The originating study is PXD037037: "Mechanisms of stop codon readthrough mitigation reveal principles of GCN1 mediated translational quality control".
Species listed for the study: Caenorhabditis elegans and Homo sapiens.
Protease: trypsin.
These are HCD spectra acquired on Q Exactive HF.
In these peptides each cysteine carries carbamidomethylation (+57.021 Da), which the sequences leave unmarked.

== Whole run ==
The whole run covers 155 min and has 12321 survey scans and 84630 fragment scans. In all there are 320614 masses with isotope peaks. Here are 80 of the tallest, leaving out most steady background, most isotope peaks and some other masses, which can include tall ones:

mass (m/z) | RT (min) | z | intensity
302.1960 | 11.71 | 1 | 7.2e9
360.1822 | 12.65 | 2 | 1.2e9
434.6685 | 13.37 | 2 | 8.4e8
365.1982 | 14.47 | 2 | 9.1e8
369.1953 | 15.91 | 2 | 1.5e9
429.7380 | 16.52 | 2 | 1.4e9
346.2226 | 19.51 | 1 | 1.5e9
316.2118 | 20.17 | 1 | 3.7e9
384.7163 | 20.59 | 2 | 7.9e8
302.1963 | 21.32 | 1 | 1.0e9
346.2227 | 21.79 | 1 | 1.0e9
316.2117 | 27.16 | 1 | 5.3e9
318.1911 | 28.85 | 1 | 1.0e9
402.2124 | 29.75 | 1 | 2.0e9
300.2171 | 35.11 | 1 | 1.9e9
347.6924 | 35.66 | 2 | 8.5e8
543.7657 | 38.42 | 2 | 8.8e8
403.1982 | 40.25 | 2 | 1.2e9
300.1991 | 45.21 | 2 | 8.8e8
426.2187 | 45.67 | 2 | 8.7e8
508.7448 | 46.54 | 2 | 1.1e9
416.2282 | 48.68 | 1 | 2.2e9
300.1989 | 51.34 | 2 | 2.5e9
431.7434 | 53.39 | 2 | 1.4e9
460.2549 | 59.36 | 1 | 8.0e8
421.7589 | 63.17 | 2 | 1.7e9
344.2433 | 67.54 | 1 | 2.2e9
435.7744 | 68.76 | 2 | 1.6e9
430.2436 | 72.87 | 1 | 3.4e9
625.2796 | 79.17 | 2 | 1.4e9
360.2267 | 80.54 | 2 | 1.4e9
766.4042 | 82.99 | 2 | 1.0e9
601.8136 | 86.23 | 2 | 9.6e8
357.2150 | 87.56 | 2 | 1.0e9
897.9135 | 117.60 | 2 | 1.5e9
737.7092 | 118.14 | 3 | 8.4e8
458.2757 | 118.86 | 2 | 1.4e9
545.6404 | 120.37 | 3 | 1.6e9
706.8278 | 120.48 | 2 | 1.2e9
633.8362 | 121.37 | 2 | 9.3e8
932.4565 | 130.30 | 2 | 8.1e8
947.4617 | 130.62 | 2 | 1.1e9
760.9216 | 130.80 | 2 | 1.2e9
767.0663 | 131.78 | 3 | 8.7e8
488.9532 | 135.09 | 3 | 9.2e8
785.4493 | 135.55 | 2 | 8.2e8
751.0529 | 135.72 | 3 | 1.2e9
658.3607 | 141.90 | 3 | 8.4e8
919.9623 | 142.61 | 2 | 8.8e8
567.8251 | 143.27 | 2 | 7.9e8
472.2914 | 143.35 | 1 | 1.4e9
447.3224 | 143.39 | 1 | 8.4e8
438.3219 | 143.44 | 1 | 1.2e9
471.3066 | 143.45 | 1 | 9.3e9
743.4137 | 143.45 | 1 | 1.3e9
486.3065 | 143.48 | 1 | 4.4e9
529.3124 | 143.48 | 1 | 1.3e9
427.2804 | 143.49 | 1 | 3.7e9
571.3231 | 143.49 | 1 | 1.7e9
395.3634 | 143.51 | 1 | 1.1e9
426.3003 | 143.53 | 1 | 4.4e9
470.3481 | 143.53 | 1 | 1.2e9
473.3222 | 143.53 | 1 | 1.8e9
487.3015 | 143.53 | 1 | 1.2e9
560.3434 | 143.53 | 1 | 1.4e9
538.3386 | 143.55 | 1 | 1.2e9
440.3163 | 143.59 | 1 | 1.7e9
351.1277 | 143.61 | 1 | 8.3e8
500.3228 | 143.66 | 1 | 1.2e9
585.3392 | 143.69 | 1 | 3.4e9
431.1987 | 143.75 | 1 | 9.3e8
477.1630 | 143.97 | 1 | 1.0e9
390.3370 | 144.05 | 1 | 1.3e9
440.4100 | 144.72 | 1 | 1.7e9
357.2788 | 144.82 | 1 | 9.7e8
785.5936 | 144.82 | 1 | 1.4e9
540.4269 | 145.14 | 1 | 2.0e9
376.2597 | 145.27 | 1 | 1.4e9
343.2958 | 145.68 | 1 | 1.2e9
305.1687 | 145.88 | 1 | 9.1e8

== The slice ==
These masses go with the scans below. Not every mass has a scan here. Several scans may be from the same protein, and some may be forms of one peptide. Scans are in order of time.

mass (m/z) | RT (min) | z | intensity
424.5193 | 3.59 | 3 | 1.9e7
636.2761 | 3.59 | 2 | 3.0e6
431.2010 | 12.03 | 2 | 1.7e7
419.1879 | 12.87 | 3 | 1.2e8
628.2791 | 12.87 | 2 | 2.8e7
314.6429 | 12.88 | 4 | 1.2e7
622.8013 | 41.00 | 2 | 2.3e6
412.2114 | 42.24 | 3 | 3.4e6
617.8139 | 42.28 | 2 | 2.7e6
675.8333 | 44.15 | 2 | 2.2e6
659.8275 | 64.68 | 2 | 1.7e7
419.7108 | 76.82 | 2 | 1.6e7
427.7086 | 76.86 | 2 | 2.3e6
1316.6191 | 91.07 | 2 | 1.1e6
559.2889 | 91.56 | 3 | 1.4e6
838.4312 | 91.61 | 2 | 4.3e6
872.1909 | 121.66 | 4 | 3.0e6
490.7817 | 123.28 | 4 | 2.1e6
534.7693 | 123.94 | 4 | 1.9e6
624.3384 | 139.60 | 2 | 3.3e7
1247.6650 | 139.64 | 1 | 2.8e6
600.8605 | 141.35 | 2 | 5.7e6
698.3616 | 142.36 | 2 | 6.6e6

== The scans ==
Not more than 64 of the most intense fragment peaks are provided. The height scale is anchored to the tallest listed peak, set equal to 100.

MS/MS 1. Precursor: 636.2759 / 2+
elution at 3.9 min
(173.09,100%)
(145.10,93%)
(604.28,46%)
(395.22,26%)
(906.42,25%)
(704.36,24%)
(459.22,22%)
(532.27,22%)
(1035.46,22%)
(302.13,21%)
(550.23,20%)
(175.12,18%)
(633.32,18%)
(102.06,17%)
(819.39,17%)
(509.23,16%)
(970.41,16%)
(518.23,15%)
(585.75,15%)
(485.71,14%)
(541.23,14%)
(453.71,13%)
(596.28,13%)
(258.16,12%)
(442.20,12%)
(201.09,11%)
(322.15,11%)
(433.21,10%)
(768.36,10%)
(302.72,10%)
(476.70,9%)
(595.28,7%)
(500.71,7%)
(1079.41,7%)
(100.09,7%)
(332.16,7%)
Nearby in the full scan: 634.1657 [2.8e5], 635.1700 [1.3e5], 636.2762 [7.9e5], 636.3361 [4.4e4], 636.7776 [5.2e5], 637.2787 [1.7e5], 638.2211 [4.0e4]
Annotated peaks:
ion	m/z
b2	173.09
a2	145.10
precursor-64^2+	604.28
y3-64	395.22
y8-64	906.42
y6-64	704.36
y3	459.22
y4-64	532.27
y9-64	1035.46
b3	302.13
y9^2+	550.23
y1	175.12
y5-64	633.32
E immonium	102.06
y7-64	819.39
y9-64^2+	518.23
y10^2+	585.75
y8^2+	485.71
y9-18^2+	541.23
y8-64^2+	453.71
y4	596.28
y2-64	258.16
y7^2+	442.20
AE internal	201.09
y2	322.15
y6	768.36
y8-18^2+	476.70
Candidate: TAESDATHHM(+15.99)R - very strong
Protein: Endoplasmic reticulum transmembrane protein (4D656, G5EBI0)

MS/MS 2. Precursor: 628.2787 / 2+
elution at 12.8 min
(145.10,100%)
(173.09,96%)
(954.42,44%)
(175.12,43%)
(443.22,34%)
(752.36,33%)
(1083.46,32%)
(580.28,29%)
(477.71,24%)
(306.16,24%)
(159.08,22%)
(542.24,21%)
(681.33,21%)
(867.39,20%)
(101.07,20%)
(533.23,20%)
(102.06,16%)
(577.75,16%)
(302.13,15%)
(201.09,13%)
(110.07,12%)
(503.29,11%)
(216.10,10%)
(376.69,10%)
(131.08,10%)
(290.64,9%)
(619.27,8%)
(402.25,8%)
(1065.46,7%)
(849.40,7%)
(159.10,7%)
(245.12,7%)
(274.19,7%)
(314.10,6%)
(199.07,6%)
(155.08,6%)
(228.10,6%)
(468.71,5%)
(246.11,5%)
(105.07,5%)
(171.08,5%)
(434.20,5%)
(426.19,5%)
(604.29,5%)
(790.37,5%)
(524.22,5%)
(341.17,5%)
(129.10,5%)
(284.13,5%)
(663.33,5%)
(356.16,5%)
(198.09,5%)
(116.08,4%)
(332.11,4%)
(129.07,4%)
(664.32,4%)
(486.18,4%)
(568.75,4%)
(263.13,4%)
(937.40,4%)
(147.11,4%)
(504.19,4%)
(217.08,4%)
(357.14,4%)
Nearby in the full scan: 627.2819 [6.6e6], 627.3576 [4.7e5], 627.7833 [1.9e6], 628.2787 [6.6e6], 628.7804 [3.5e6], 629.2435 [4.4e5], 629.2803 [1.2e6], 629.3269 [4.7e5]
Relative to scan 1, the neutral mass is about 15.99 Da lighter. The peaks in common include scan 1's b2, b3 and y1. Moved by the same mass, divided by the ion's charge: scan 1's y2 to 306.16, y3 to 443.22, y4 to 580.28, y6 to 752.36, y7^2+ to 434.20.
Annotated peaks:
ion	m/z
a2	145.10
b2	173.09
y8	954.42
y1	175.12
y3	443.22
y6	752.36
y9	1083.46
y4	580.28
y8^2+	477.71
y2	306.16
y9^2+	542.24
y5	681.33
y7	867.39
y9-18^2+	533.23
E immonium	102.06
y10^2+	577.75
b3	302.13
AE internal	201.09
H immonium	110.07
y6^2+	376.69
precursor-18^2+	619.27
y9-18	1065.46
ESD-18 internal	314.10
ES-18 internal	199.07
b2-18	155.08
y8-18^2+	468.71
y7^2+	434.20
y3-17	426.19
y5^2+	341.17
b3-18	284.13
ESD internal	332.11
b5-18	486.18
y10-18^2+	568.75
y8-17	937.40
b5	504.19
ES internal	217.08
Candidate: TAESDATHHMR - very strong
Protein: Endoplasmic reticulum transmembrane protein (4D656, G5EBI0)

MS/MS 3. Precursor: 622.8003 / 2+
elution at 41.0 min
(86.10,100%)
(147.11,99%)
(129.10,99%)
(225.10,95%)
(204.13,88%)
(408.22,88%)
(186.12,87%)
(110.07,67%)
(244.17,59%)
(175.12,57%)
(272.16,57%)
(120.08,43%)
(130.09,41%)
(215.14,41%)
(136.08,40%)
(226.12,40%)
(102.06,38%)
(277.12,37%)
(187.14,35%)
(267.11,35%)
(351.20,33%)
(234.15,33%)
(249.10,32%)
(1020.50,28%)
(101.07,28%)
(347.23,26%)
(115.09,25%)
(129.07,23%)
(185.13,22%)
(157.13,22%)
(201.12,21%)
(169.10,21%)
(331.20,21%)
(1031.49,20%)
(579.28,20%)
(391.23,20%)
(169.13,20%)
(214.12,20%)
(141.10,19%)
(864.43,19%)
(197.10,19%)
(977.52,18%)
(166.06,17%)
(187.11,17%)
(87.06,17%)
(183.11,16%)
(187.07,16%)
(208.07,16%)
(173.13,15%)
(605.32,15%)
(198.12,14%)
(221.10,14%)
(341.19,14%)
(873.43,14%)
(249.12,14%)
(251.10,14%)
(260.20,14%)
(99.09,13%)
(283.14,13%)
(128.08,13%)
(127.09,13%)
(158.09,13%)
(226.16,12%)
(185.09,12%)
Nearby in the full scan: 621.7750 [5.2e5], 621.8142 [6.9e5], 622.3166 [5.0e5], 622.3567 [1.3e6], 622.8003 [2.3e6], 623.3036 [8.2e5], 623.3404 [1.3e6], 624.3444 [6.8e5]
Annotated peaks:
ion	m/z
L/I immonium	86.10
y1	147.11
y1-18	129.10
b2	225.10
H immonium	110.07
y2	244.17
F immonium	120.08
y1-17	130.09
E immonium	102.06
y9	1020.50
y3	331.20
y10^2+	579.28
a2	197.10
N immonium	87.06
y8	873.43
y2-18	226.16
Candidate: SHFDNLEASPK - very strong
Protein: Receptor-mediated endocytosis protein 6 (rme-6, Q9GYH7)

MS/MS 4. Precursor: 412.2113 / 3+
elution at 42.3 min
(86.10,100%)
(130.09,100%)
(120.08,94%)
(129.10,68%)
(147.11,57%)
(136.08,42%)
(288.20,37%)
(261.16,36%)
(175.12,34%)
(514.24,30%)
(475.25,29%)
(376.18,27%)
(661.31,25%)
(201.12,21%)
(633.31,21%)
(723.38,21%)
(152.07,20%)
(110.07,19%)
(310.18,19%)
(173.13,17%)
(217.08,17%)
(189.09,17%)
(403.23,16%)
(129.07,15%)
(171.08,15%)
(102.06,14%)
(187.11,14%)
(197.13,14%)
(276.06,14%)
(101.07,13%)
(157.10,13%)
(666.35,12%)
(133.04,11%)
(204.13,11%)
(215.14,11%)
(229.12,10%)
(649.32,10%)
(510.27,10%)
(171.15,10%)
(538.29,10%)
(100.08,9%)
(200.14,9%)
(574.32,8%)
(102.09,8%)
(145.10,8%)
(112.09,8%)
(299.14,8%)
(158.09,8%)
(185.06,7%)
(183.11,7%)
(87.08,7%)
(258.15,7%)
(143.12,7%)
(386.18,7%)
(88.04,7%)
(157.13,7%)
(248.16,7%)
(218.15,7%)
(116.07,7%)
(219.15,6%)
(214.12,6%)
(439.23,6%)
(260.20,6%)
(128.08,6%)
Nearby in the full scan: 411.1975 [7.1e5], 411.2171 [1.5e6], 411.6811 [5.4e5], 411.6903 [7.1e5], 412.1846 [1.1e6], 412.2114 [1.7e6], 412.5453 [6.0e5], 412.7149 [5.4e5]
Annotated peaks:
ion	m/z
y1-17	130.09
F immonium	120.08
y1-18	129.10
y1	147.11
y3	261.16
b5	514.24
y5	475.25
y4	376.18
b6	661.31
a6	633.31
GFVV internal	403.23
y2-17	187.11
y2	204.13
y6	574.32
R-17 immonium	112.09
b3	386.18
a1	88.04
Candidate: DRNAGFVVDGGK - very strong
Protein: V-type proton ATPase 116 kDa subunit a 2 (vha-5, G5EEK9)

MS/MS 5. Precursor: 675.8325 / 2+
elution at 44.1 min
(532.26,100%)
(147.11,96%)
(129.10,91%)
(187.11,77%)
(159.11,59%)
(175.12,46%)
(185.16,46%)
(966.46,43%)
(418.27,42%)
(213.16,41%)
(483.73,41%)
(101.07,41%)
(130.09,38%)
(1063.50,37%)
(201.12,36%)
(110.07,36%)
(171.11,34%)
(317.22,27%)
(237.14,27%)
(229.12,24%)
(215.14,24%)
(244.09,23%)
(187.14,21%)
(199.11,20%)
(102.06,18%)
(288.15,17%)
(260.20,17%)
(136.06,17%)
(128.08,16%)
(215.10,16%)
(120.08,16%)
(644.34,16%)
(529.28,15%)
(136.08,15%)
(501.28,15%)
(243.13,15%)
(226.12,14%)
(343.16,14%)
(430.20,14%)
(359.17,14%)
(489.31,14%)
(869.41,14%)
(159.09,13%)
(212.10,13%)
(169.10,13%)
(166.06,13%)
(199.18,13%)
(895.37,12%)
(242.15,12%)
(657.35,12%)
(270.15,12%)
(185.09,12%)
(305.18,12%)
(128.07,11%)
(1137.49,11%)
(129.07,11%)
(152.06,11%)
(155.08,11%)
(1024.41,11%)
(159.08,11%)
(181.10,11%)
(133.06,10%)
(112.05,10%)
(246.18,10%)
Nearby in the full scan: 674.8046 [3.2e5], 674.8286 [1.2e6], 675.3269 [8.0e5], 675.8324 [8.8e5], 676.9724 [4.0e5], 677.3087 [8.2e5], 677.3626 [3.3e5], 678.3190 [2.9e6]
Annotated peaks:
ion	m/z
y9^2+	532.26
y1	147.11
y1-18	129.10
b2	187.11
a2	159.11
y8	966.46
y8^2+	483.73
y1-17	130.09
y9	1063.50
E immonium	102.06
b3	288.15
Y immonium	136.08
y7	869.41
b2-18	169.10
b3-18	270.15
Candidate: SVTPPTYNETNK - strong
Protein: V-type proton ATPase 116 kDa subunit a 2 (vha-5, G5EEK9)

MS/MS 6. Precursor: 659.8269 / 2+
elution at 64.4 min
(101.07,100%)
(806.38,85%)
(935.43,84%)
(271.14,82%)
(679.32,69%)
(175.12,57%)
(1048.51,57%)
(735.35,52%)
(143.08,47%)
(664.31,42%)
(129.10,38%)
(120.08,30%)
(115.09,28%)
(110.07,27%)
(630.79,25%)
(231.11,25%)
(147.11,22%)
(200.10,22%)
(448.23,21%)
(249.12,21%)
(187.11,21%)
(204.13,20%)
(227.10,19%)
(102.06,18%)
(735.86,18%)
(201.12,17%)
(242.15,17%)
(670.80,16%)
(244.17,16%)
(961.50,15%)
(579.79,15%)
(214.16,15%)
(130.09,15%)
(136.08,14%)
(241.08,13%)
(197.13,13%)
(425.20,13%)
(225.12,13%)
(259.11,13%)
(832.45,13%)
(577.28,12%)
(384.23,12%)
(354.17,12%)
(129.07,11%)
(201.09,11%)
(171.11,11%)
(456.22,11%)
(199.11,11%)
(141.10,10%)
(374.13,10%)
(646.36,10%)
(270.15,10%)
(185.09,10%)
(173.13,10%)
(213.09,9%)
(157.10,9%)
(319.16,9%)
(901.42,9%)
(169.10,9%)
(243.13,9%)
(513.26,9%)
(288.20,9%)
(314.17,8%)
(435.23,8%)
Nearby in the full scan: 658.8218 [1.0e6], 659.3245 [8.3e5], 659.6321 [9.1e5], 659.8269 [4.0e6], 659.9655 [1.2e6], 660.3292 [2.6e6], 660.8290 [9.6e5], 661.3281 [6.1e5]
Annotated peaks:
ion	m/z
Q immonium	101.07
y8	806.38
y9	935.43
b3	271.14
y1	175.12
y10	1048.51
y7	735.35
b2	143.08
y6	664.31
a2	115.09
AQ internal	200.10
y4	448.23
E immonium	102.06
QL internal	242.15
y11-18^2+	579.79
QL-28 internal	214.16
LE-18 internal	225.12
y5	577.28
b4	384.23
EA internal	201.09
LE internal	243.13
b5	513.26
LEA internal	314.17
Candidate: AAQLEAASEAAMR - very strong
Protein: Endoplasmic reticulum transmembrane protein (4D656, G5EBI0)

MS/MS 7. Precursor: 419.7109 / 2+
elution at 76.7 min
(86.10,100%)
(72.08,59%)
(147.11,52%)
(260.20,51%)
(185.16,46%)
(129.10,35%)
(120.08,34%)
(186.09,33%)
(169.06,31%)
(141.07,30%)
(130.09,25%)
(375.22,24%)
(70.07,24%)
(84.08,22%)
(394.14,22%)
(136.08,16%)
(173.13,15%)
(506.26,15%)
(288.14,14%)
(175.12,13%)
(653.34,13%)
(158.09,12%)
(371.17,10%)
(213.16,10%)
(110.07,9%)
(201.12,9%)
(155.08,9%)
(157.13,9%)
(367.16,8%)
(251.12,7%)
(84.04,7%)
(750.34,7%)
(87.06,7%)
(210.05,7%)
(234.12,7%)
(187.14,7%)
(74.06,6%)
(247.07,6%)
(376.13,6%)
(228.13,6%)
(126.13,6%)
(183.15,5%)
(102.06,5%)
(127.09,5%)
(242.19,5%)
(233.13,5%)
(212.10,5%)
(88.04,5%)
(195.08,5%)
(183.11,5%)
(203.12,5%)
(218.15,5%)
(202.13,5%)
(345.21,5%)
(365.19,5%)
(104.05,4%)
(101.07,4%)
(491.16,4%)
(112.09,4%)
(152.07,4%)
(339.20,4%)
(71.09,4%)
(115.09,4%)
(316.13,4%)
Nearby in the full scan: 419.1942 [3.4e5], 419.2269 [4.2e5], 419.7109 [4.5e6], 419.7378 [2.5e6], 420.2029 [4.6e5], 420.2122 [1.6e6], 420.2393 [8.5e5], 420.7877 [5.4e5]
Annotated peaks:
ion	m/z
L/I immonium	86.10
y1	147.11
y2	260.20
y1-18	129.10
F immonium	120.08
b2	186.09
b2-17	169.06
y1-17	130.09
y3	375.22
K-17 immonium	84.08
FMD internal	394.14
y4	506.26
y5	653.34
a2	158.09
y6-17	750.34
N immonium	87.06
MD internal	247.07
y2-18	242.19
D immonium	88.04
M immonium	104.05
b3-17	316.13
Candidate: ANFMDLK - very strong
Protein: V-type proton ATPase 116 kDa subunit a 2 (vha-5, G5EEK9)

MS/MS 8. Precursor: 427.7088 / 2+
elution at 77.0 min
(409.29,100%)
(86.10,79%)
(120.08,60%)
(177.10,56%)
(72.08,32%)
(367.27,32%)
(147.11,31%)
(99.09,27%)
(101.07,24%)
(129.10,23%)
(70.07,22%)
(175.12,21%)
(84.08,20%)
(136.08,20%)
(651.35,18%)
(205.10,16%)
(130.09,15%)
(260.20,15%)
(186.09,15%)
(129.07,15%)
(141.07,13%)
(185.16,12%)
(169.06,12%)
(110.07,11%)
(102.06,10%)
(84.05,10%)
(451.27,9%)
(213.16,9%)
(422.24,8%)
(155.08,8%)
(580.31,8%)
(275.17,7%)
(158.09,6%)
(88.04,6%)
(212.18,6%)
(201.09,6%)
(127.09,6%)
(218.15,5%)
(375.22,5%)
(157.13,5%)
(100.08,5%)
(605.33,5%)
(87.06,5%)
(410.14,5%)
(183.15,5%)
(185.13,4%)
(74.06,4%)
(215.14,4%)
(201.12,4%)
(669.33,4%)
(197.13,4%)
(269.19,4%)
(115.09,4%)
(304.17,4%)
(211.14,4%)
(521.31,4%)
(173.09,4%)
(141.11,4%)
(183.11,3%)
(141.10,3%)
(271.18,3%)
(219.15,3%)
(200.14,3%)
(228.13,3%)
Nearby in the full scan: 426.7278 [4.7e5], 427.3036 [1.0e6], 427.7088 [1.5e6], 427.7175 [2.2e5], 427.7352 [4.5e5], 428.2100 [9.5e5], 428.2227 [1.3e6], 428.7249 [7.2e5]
Relative to scan 7, the neutral mass is about 16.00 Da heavier. Recurring here: scan 7's b2, y1, y2 and y3. Moved by the same mass: that scan's y5 to 669.33.
Annotated peaks:
ion	m/z
L/I immonium	86.10
F immonium	120.08
y1	147.11
y1-18	129.10
K-17 immonium	84.08
y1-17	130.09
y2	260.20
b2	186.09
b2-17	169.06
a2	158.09
D immonium	88.04
y3	375.22
y5-64	605.33
N immonium	87.06
FM(+15.99)D internal	410.14
y5	669.33
Candidate: ANFM(+15.99)DLK - very strong
Protein: V-type proton ATPase 116 kDa subunit a 2 (vha-5, G5EEK9)

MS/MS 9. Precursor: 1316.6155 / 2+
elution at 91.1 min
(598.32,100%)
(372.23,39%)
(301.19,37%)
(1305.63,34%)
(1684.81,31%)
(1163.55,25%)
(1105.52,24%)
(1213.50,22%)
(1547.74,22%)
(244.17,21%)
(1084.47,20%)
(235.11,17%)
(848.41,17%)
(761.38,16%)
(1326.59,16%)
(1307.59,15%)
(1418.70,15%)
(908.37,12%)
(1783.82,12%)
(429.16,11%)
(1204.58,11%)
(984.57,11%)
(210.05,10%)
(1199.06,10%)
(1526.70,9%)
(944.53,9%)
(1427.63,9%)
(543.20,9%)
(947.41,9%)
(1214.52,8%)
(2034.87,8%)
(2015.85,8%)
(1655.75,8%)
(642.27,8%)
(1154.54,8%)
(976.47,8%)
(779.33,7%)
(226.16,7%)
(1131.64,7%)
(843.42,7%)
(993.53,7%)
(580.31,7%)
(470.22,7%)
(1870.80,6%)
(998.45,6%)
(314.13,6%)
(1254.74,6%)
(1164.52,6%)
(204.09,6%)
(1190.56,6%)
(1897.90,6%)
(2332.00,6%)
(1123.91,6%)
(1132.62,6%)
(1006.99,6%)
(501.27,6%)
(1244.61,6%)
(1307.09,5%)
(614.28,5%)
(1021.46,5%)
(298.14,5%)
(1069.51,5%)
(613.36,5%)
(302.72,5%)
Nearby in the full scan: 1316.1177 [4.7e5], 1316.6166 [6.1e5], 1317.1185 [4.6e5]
Annotated peaks:
ion	m/z
y6	598.32
y4	372.23
y3	301.19
y12	1305.63
y15	1684.81
y21^2+	1163.55
y10	1105.52
b11	1213.50
y14	1547.74
y2	244.17
b10	1084.47
b2	235.11
y8	848.41
y7	761.38
b12	1326.59
precursor-17^2+	1307.59
y13	1418.70
b16	1783.82
PTDD internal	429.16
y11	1204.58
y22^2+	1199.06
b14	1526.70
b13	1427.63
PTDDN internal	543.20
b9	947.41
b15	1655.75
PTDDNV internal	642.27
y21-18^2+	1154.54
y9	976.47
y2-18	226.16
y6-18	580.31
y18-17^2+	998.45
y22-17^2+	1190.56
y17	1897.90
y18^2+	1006.99
y5	501.27
precursor-18^2+	1307.09
PEA internal	298.14
Candidate: YAAPTDDNVHEITVEQSYPEAGPK picked at isotope +1 - very strong
Protein: SUPpressor (sup-36, Q94207)

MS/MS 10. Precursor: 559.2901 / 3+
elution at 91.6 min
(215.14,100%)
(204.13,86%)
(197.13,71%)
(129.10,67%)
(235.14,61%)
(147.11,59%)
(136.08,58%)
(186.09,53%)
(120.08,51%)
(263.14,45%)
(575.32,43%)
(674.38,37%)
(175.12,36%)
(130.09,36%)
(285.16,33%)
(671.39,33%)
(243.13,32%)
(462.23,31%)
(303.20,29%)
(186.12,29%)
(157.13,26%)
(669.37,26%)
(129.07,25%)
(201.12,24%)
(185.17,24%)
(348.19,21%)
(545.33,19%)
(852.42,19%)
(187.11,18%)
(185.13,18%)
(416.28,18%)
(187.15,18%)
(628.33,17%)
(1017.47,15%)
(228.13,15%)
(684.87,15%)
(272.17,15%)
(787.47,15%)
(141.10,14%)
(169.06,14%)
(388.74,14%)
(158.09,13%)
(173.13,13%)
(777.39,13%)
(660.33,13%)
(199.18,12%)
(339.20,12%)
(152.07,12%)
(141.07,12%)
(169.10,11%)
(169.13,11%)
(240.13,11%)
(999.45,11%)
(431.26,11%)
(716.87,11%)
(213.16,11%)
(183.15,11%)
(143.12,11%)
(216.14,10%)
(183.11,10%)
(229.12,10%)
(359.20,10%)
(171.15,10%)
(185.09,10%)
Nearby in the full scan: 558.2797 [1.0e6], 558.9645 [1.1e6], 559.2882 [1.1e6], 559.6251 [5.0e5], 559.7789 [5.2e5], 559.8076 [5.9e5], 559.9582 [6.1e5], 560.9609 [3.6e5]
Annotated peaks:
ion	m/z
y1-18	129.10
y1	147.11
b2	186.09
y6	575.32
y7	674.38
y1-17	130.09
b3	285.16
y5	462.23
y4	348.19
y8	787.47
b2-17	169.06
a2	158.09
Candidate: ANVVSDSSEIVLNGGSK - very strong
Protein: V-type proton ATPase 116 kDa subunit a 2 (vha-5, G5EEK9)

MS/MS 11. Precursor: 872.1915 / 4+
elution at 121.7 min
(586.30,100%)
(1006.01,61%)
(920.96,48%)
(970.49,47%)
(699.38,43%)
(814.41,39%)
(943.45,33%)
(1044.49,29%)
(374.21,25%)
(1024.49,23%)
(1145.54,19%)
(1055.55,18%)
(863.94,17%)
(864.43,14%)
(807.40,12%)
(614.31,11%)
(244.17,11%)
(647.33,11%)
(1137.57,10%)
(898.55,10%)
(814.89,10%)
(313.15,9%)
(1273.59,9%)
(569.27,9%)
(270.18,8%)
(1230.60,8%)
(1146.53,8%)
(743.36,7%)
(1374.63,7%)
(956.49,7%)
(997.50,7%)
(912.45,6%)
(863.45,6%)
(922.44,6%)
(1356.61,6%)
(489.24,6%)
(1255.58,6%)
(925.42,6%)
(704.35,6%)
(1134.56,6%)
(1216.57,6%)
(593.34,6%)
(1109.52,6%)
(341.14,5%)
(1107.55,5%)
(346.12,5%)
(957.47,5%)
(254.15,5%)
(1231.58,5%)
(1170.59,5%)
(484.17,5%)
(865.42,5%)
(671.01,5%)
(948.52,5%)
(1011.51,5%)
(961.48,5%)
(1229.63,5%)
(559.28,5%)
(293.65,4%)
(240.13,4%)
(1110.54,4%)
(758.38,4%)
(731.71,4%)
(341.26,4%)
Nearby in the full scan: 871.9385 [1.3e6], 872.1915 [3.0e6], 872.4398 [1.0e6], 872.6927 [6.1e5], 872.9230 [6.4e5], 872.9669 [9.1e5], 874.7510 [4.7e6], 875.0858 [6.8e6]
Annotated peaks:
ion	m/z
y5	586.30
b20^2+	1006.01
b18^2+	920.96
b19^2+	970.49
y6	699.38
y7	814.41
y8	943.45
y9	1044.49
y3	374.21
b11	1024.49
y10	1145.54
b21^2+	1055.55
b17^2+	863.94
b16^2+	807.40
b18^3+	614.31
b19^3+	647.33
b12	1137.57
y12	1273.59
y5-17	569.27
b3	270.18
b15^2+	743.36
y13	1374.63
b20-17^2+	997.50
b18-17^2+	912.45
y4	489.24
y12-18	1255.58
y8-18	925.42
PNHQLN internal	704.35
y11	1216.57
b6	593.34
PDQ internal	341.14
TED internal	346.12
b20^3+	671.01
b19-18^2+	961.48
y5^2+	293.65
Candidate: LVGVSHGMGADLPNHQLNVAVTGATTEDLPDQAR picked at isotope +2 - very strong
Protein: Lipase_GDSL domain-containing protein (CELE_F36A2.9, Q8I4J6)

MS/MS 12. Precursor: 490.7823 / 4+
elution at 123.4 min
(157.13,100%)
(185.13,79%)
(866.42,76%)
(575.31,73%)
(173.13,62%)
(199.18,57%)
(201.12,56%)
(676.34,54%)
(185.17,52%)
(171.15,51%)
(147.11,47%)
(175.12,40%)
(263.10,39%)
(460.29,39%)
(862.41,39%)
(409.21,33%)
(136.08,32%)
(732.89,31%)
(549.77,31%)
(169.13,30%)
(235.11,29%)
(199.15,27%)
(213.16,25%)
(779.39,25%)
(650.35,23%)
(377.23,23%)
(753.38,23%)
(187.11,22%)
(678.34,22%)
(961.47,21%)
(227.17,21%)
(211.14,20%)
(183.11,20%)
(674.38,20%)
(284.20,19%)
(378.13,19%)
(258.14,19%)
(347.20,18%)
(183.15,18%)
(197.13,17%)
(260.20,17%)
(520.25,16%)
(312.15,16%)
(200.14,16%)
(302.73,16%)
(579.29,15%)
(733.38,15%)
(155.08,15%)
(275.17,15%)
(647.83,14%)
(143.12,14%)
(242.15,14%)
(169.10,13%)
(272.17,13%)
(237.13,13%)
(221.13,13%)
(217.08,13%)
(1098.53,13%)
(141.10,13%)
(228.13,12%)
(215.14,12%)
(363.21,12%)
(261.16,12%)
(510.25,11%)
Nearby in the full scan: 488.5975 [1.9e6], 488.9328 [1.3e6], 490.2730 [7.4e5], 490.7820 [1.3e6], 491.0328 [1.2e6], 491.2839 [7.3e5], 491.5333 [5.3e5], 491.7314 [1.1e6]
Annotated peaks:
ion	m/z
a2	157.13
b2	185.13
y12^2+	676.34
y1	147.11
y7	862.41
y13^2+	732.89
y9^2+	549.77
y8	961.47
b3	284.20
y2-17	258.14
y2	275.17
y11^2+	647.83
y9	1098.53
Candidate: ALVVLLGPVHVSSFHEQK - very strong
Protein: Lipase_GDSL domain-containing protein (CELE_F36A2.9, Q8I4J6)
Likely co-fragmented peptide: VPTPDVSVVDLTAR/3 at m/z 490.27, with y1 175.12, b2 197.13, y3 347.20, y4 460.29, b5 510.25, y5 575.31, y6 674.38

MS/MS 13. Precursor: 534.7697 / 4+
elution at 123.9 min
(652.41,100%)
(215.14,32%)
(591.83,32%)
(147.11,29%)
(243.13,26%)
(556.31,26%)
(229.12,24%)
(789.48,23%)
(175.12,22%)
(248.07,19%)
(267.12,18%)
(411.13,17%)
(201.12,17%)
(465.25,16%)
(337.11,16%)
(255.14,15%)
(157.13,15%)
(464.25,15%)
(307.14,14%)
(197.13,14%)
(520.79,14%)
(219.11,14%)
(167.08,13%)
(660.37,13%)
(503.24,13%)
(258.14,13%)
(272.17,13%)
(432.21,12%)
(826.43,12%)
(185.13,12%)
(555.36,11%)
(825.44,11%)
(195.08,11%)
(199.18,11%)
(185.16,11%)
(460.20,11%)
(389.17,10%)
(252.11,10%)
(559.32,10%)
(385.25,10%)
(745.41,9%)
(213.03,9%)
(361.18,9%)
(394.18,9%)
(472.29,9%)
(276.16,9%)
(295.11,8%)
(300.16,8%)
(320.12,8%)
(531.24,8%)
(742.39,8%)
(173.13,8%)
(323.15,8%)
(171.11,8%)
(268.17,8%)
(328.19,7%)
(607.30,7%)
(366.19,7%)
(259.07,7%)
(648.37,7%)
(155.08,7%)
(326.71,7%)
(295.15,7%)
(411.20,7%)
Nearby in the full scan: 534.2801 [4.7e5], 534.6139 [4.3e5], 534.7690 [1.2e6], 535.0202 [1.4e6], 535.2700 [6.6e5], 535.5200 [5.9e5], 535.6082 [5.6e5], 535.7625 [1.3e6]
Annotated peaks:
ion	m/z
y6	652.41
y12^2+	591.83
y11^2+	556.31
y7	789.48
y1	175.12
b2	248.07
b3	411.13
y2-17	255.14
y10^2+	520.79
y2	272.17
y5	555.36
GGHH internal	389.17
GGH internal	252.11
y3	385.25
LDA internal	300.16
AGGH internal	323.15
PGI internal	268.17
y13^2+	648.37
y6^2+	326.71
Candidate: SCYMLDALAAGGHHPGILPR - very strong
Protein: Isoform a of Cyclin-Y (cyy-1, P34624-2) (or a close relative)

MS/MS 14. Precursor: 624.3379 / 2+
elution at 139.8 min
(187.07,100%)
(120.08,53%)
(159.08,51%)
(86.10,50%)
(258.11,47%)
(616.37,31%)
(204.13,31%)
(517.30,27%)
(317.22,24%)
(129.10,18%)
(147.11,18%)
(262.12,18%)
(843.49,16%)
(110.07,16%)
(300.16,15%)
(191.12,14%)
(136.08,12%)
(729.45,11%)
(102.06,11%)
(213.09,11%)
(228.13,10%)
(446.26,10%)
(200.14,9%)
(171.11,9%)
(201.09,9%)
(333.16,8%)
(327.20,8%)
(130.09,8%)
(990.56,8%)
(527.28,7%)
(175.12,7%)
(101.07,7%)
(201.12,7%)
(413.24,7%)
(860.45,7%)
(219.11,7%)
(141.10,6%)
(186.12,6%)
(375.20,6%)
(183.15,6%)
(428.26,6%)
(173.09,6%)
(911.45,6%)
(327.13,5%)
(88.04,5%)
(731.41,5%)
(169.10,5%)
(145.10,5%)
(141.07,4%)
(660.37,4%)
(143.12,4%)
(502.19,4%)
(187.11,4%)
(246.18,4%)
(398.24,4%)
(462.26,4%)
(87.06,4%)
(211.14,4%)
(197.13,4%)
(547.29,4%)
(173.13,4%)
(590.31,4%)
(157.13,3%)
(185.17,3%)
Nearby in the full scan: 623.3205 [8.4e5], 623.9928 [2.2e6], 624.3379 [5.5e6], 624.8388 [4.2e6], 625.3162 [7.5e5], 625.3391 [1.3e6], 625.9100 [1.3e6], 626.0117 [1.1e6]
Annotated peaks:
ion	m/z
b2	187.07
F immonium	120.08
a2	159.08
L/I immonium	86.10
b3	258.11
y6	616.37
y2	204.13
y5	517.30
y3	317.22
y1-18	129.10
y1	147.11
FN internal	262.12
y8	843.49
VAE internal	300.16
AF-28 internal	191.12
y7	729.45
E immonium	102.06
NI internal	228.13
y4	446.26
NI-28 internal	200.14
VA internal	171.11
AE internal	201.09
AFN internal	333.16
NIV internal	327.20
y1-17	130.09
y9	990.56
IVAE internal	413.24
AF internal	219.11
y2-18	186.12
FNI internal	375.20
y4-18	428.26
AE-28 internal	173.09
a1	88.04
VA-28 internal	143.12
b5-17	502.19
y2-17	187.11
NIVA internal	398.24
N immonium	87.06
Candidate: DAAFNIVAEIGK - very strong
Protein: V-type proton ATPase 116 kDa subunit a 2 (vha-5, G5EEK9)

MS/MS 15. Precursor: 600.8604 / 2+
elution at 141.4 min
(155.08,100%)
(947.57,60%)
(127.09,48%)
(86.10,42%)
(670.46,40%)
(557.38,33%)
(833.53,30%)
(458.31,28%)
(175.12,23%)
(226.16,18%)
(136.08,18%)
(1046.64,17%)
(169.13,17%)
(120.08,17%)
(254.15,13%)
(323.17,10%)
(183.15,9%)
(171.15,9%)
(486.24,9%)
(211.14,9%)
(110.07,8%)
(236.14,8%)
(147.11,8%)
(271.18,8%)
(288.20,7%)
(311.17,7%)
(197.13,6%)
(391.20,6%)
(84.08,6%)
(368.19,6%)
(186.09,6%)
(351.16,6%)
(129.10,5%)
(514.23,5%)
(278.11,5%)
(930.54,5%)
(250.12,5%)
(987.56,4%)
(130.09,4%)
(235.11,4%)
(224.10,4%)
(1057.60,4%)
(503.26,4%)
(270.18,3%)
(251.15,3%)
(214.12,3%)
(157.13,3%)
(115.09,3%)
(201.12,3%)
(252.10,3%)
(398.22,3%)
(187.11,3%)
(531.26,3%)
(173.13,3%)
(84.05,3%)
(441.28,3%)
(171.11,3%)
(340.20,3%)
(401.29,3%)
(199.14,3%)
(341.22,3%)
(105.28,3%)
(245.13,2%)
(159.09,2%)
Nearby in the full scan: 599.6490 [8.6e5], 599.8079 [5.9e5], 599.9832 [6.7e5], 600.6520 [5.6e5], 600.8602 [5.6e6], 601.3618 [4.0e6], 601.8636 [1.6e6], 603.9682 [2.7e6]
Annotated peaks:
ion	m/z
b2	155.08
y8	947.57
a2	127.09
L/I immonium	86.10
y6	670.46
y5	557.38
y7	833.53
y4	458.31
y1	175.12
a3	226.16
Y immonium	136.08
y9	1046.64
PV-28 internal	169.13
b3	254.15
b3-18	236.14
y2-17	271.18
y2	288.20
PVN internal	311.17
PV internal	197.13
NYL internal	391.20
b4	368.19
b4-17	351.16
b5-17	514.23
NY internal	278.11
y8-17	930.54
NY-28 internal	250.12
a5	503.26
LVG internal	270.18
VN internal	214.12
b5	531.26
y4-17	441.28
GI internal	171.11
a4	340.20
y3	401.29
Candidate: GPVNYLVGIIR - very strong
Protein: V-type proton ATPase 116 kDa subunit a 2 (vha-5, G5EEK9)

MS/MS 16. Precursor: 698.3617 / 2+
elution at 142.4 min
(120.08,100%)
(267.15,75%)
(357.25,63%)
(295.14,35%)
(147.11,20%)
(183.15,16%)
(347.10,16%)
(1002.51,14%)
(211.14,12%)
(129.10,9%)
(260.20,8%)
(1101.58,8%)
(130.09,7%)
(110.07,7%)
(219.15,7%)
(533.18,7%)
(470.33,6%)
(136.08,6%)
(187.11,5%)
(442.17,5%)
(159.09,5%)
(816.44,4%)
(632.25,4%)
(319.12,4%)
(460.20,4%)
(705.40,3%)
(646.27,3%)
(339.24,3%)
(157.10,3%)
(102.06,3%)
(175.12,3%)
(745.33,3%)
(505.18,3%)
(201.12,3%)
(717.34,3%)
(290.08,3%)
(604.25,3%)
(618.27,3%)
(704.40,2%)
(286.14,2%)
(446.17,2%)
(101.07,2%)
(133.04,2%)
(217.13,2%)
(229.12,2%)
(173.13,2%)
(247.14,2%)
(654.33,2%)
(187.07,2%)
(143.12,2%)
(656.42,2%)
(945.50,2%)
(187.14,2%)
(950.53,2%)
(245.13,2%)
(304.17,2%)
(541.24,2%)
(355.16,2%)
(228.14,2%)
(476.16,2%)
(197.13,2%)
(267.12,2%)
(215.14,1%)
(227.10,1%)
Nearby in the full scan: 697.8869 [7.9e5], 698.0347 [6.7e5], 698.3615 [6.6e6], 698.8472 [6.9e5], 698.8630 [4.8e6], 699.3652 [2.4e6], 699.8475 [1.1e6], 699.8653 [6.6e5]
Annotated peaks:
ion	m/z
F immonium	120.08
a2	267.15
y3	357.25
b2	295.14
y1	147.11
IP-28 internal	183.15
GEC internal	347.10
y8	1002.51
IP internal	211.14
y1-18	129.10
y2	260.20
y9	1101.58
y1-17	130.09
FV-28 internal	219.15
GECW internal	533.18
y4	470.33
W immonium	159.09
y6	816.44
CWI internal	460.20
y3-18	339.24
VG internal	157.10
E immonium	102.06
EC internal	290.08
VGE internal	286.14
VGEC internal	446.17
C(cam) immonium	133.04
FV internal	247.14
GE internal	187.07
y5	656.42
FVG internal	304.17
ECW internal	476.16
Candidate: FFVGECWIPLK - very strong
Protein: V-type proton ATPase 116 kDa subunit a 2 (vha-5, G5EEK9)

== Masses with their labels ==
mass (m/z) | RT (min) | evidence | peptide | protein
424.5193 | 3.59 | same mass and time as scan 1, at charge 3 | TAESDATHHM(+15.99)R | 4D656
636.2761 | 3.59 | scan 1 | TAESDATHHM(+15.99)R | 4D656
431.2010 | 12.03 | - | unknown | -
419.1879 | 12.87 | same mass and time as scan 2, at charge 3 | TAESDATHHMR | 4D656
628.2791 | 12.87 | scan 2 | TAESDATHHMR | 4D656
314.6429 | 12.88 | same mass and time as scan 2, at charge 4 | TAESDATHHMR | 4D656
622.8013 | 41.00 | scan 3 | SHFDNLEASPK | rme-6
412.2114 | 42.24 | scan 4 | DRNAGFVVDGGK | vha-5
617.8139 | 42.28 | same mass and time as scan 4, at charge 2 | DRNAGFVVDGGK | vha-5
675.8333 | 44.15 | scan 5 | SVTPPTYNETNK | vha-5
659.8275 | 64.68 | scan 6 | AAQLEAASEAAMR | 4D656
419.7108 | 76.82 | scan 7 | ANFMDLK | vha-5
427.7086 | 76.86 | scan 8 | ANFM(+15.99)DLK | vha-5
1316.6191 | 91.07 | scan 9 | YAAPTDDNVHEITVEQSYPEAGPK picked at isotope +1 | sup-36
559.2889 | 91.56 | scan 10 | ANVVSDSSEIVLNGGSK | vha-5
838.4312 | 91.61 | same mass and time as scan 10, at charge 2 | ANVVSDSSEIVLNGGSK | vha-5
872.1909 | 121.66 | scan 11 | LVGVSHGMGADLPNHQLNVAVTGATTEDLPDQAR picked at isotope +2 | Lipase_GDSL domain-containing protein (Q8I4J6)
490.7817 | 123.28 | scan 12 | ALVVLLGPVHVSSFHEQK | Lipase_GDSL domain-containing protein (Q8I4J6)
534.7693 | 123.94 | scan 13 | SCYMLDALAAGGHHPGILPR | cyy-1 (or a close relative)
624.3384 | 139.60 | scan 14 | DAAFNIVAEIGK | vha-5
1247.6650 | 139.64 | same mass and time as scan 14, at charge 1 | DAAFNIVAEIGK | vha-5
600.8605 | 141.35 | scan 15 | GPVNYLVGIIR | vha-5
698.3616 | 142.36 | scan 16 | FFVGECWIPLK | vha-5

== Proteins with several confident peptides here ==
- Scans 1, 2 and 6: 2 peptides of Endoplasmic reticulum transmembrane protein (4D656, G5EBI0). These scans cover residues 83-93 and 124-136 of its 213 residues.
- Scans 4, 5, 7, 8, 10, 14, 15 and 16: 7 peptides of V-type proton ATPase 116 kDa subunit a 2 (vha-5, G5EEK9). These scans cover residues 20-31, 122-128, 168-178, 321-331, 361-372, 637-648 and 713-729 of its 873 residues.
- Scans 11 and 12: 2 peptides of Lipase_GDSL domain-containing protein (CELE_F36A2.9, Q8I4J6). These scans cover residues 205-238 and 294-311 of its 565 residues.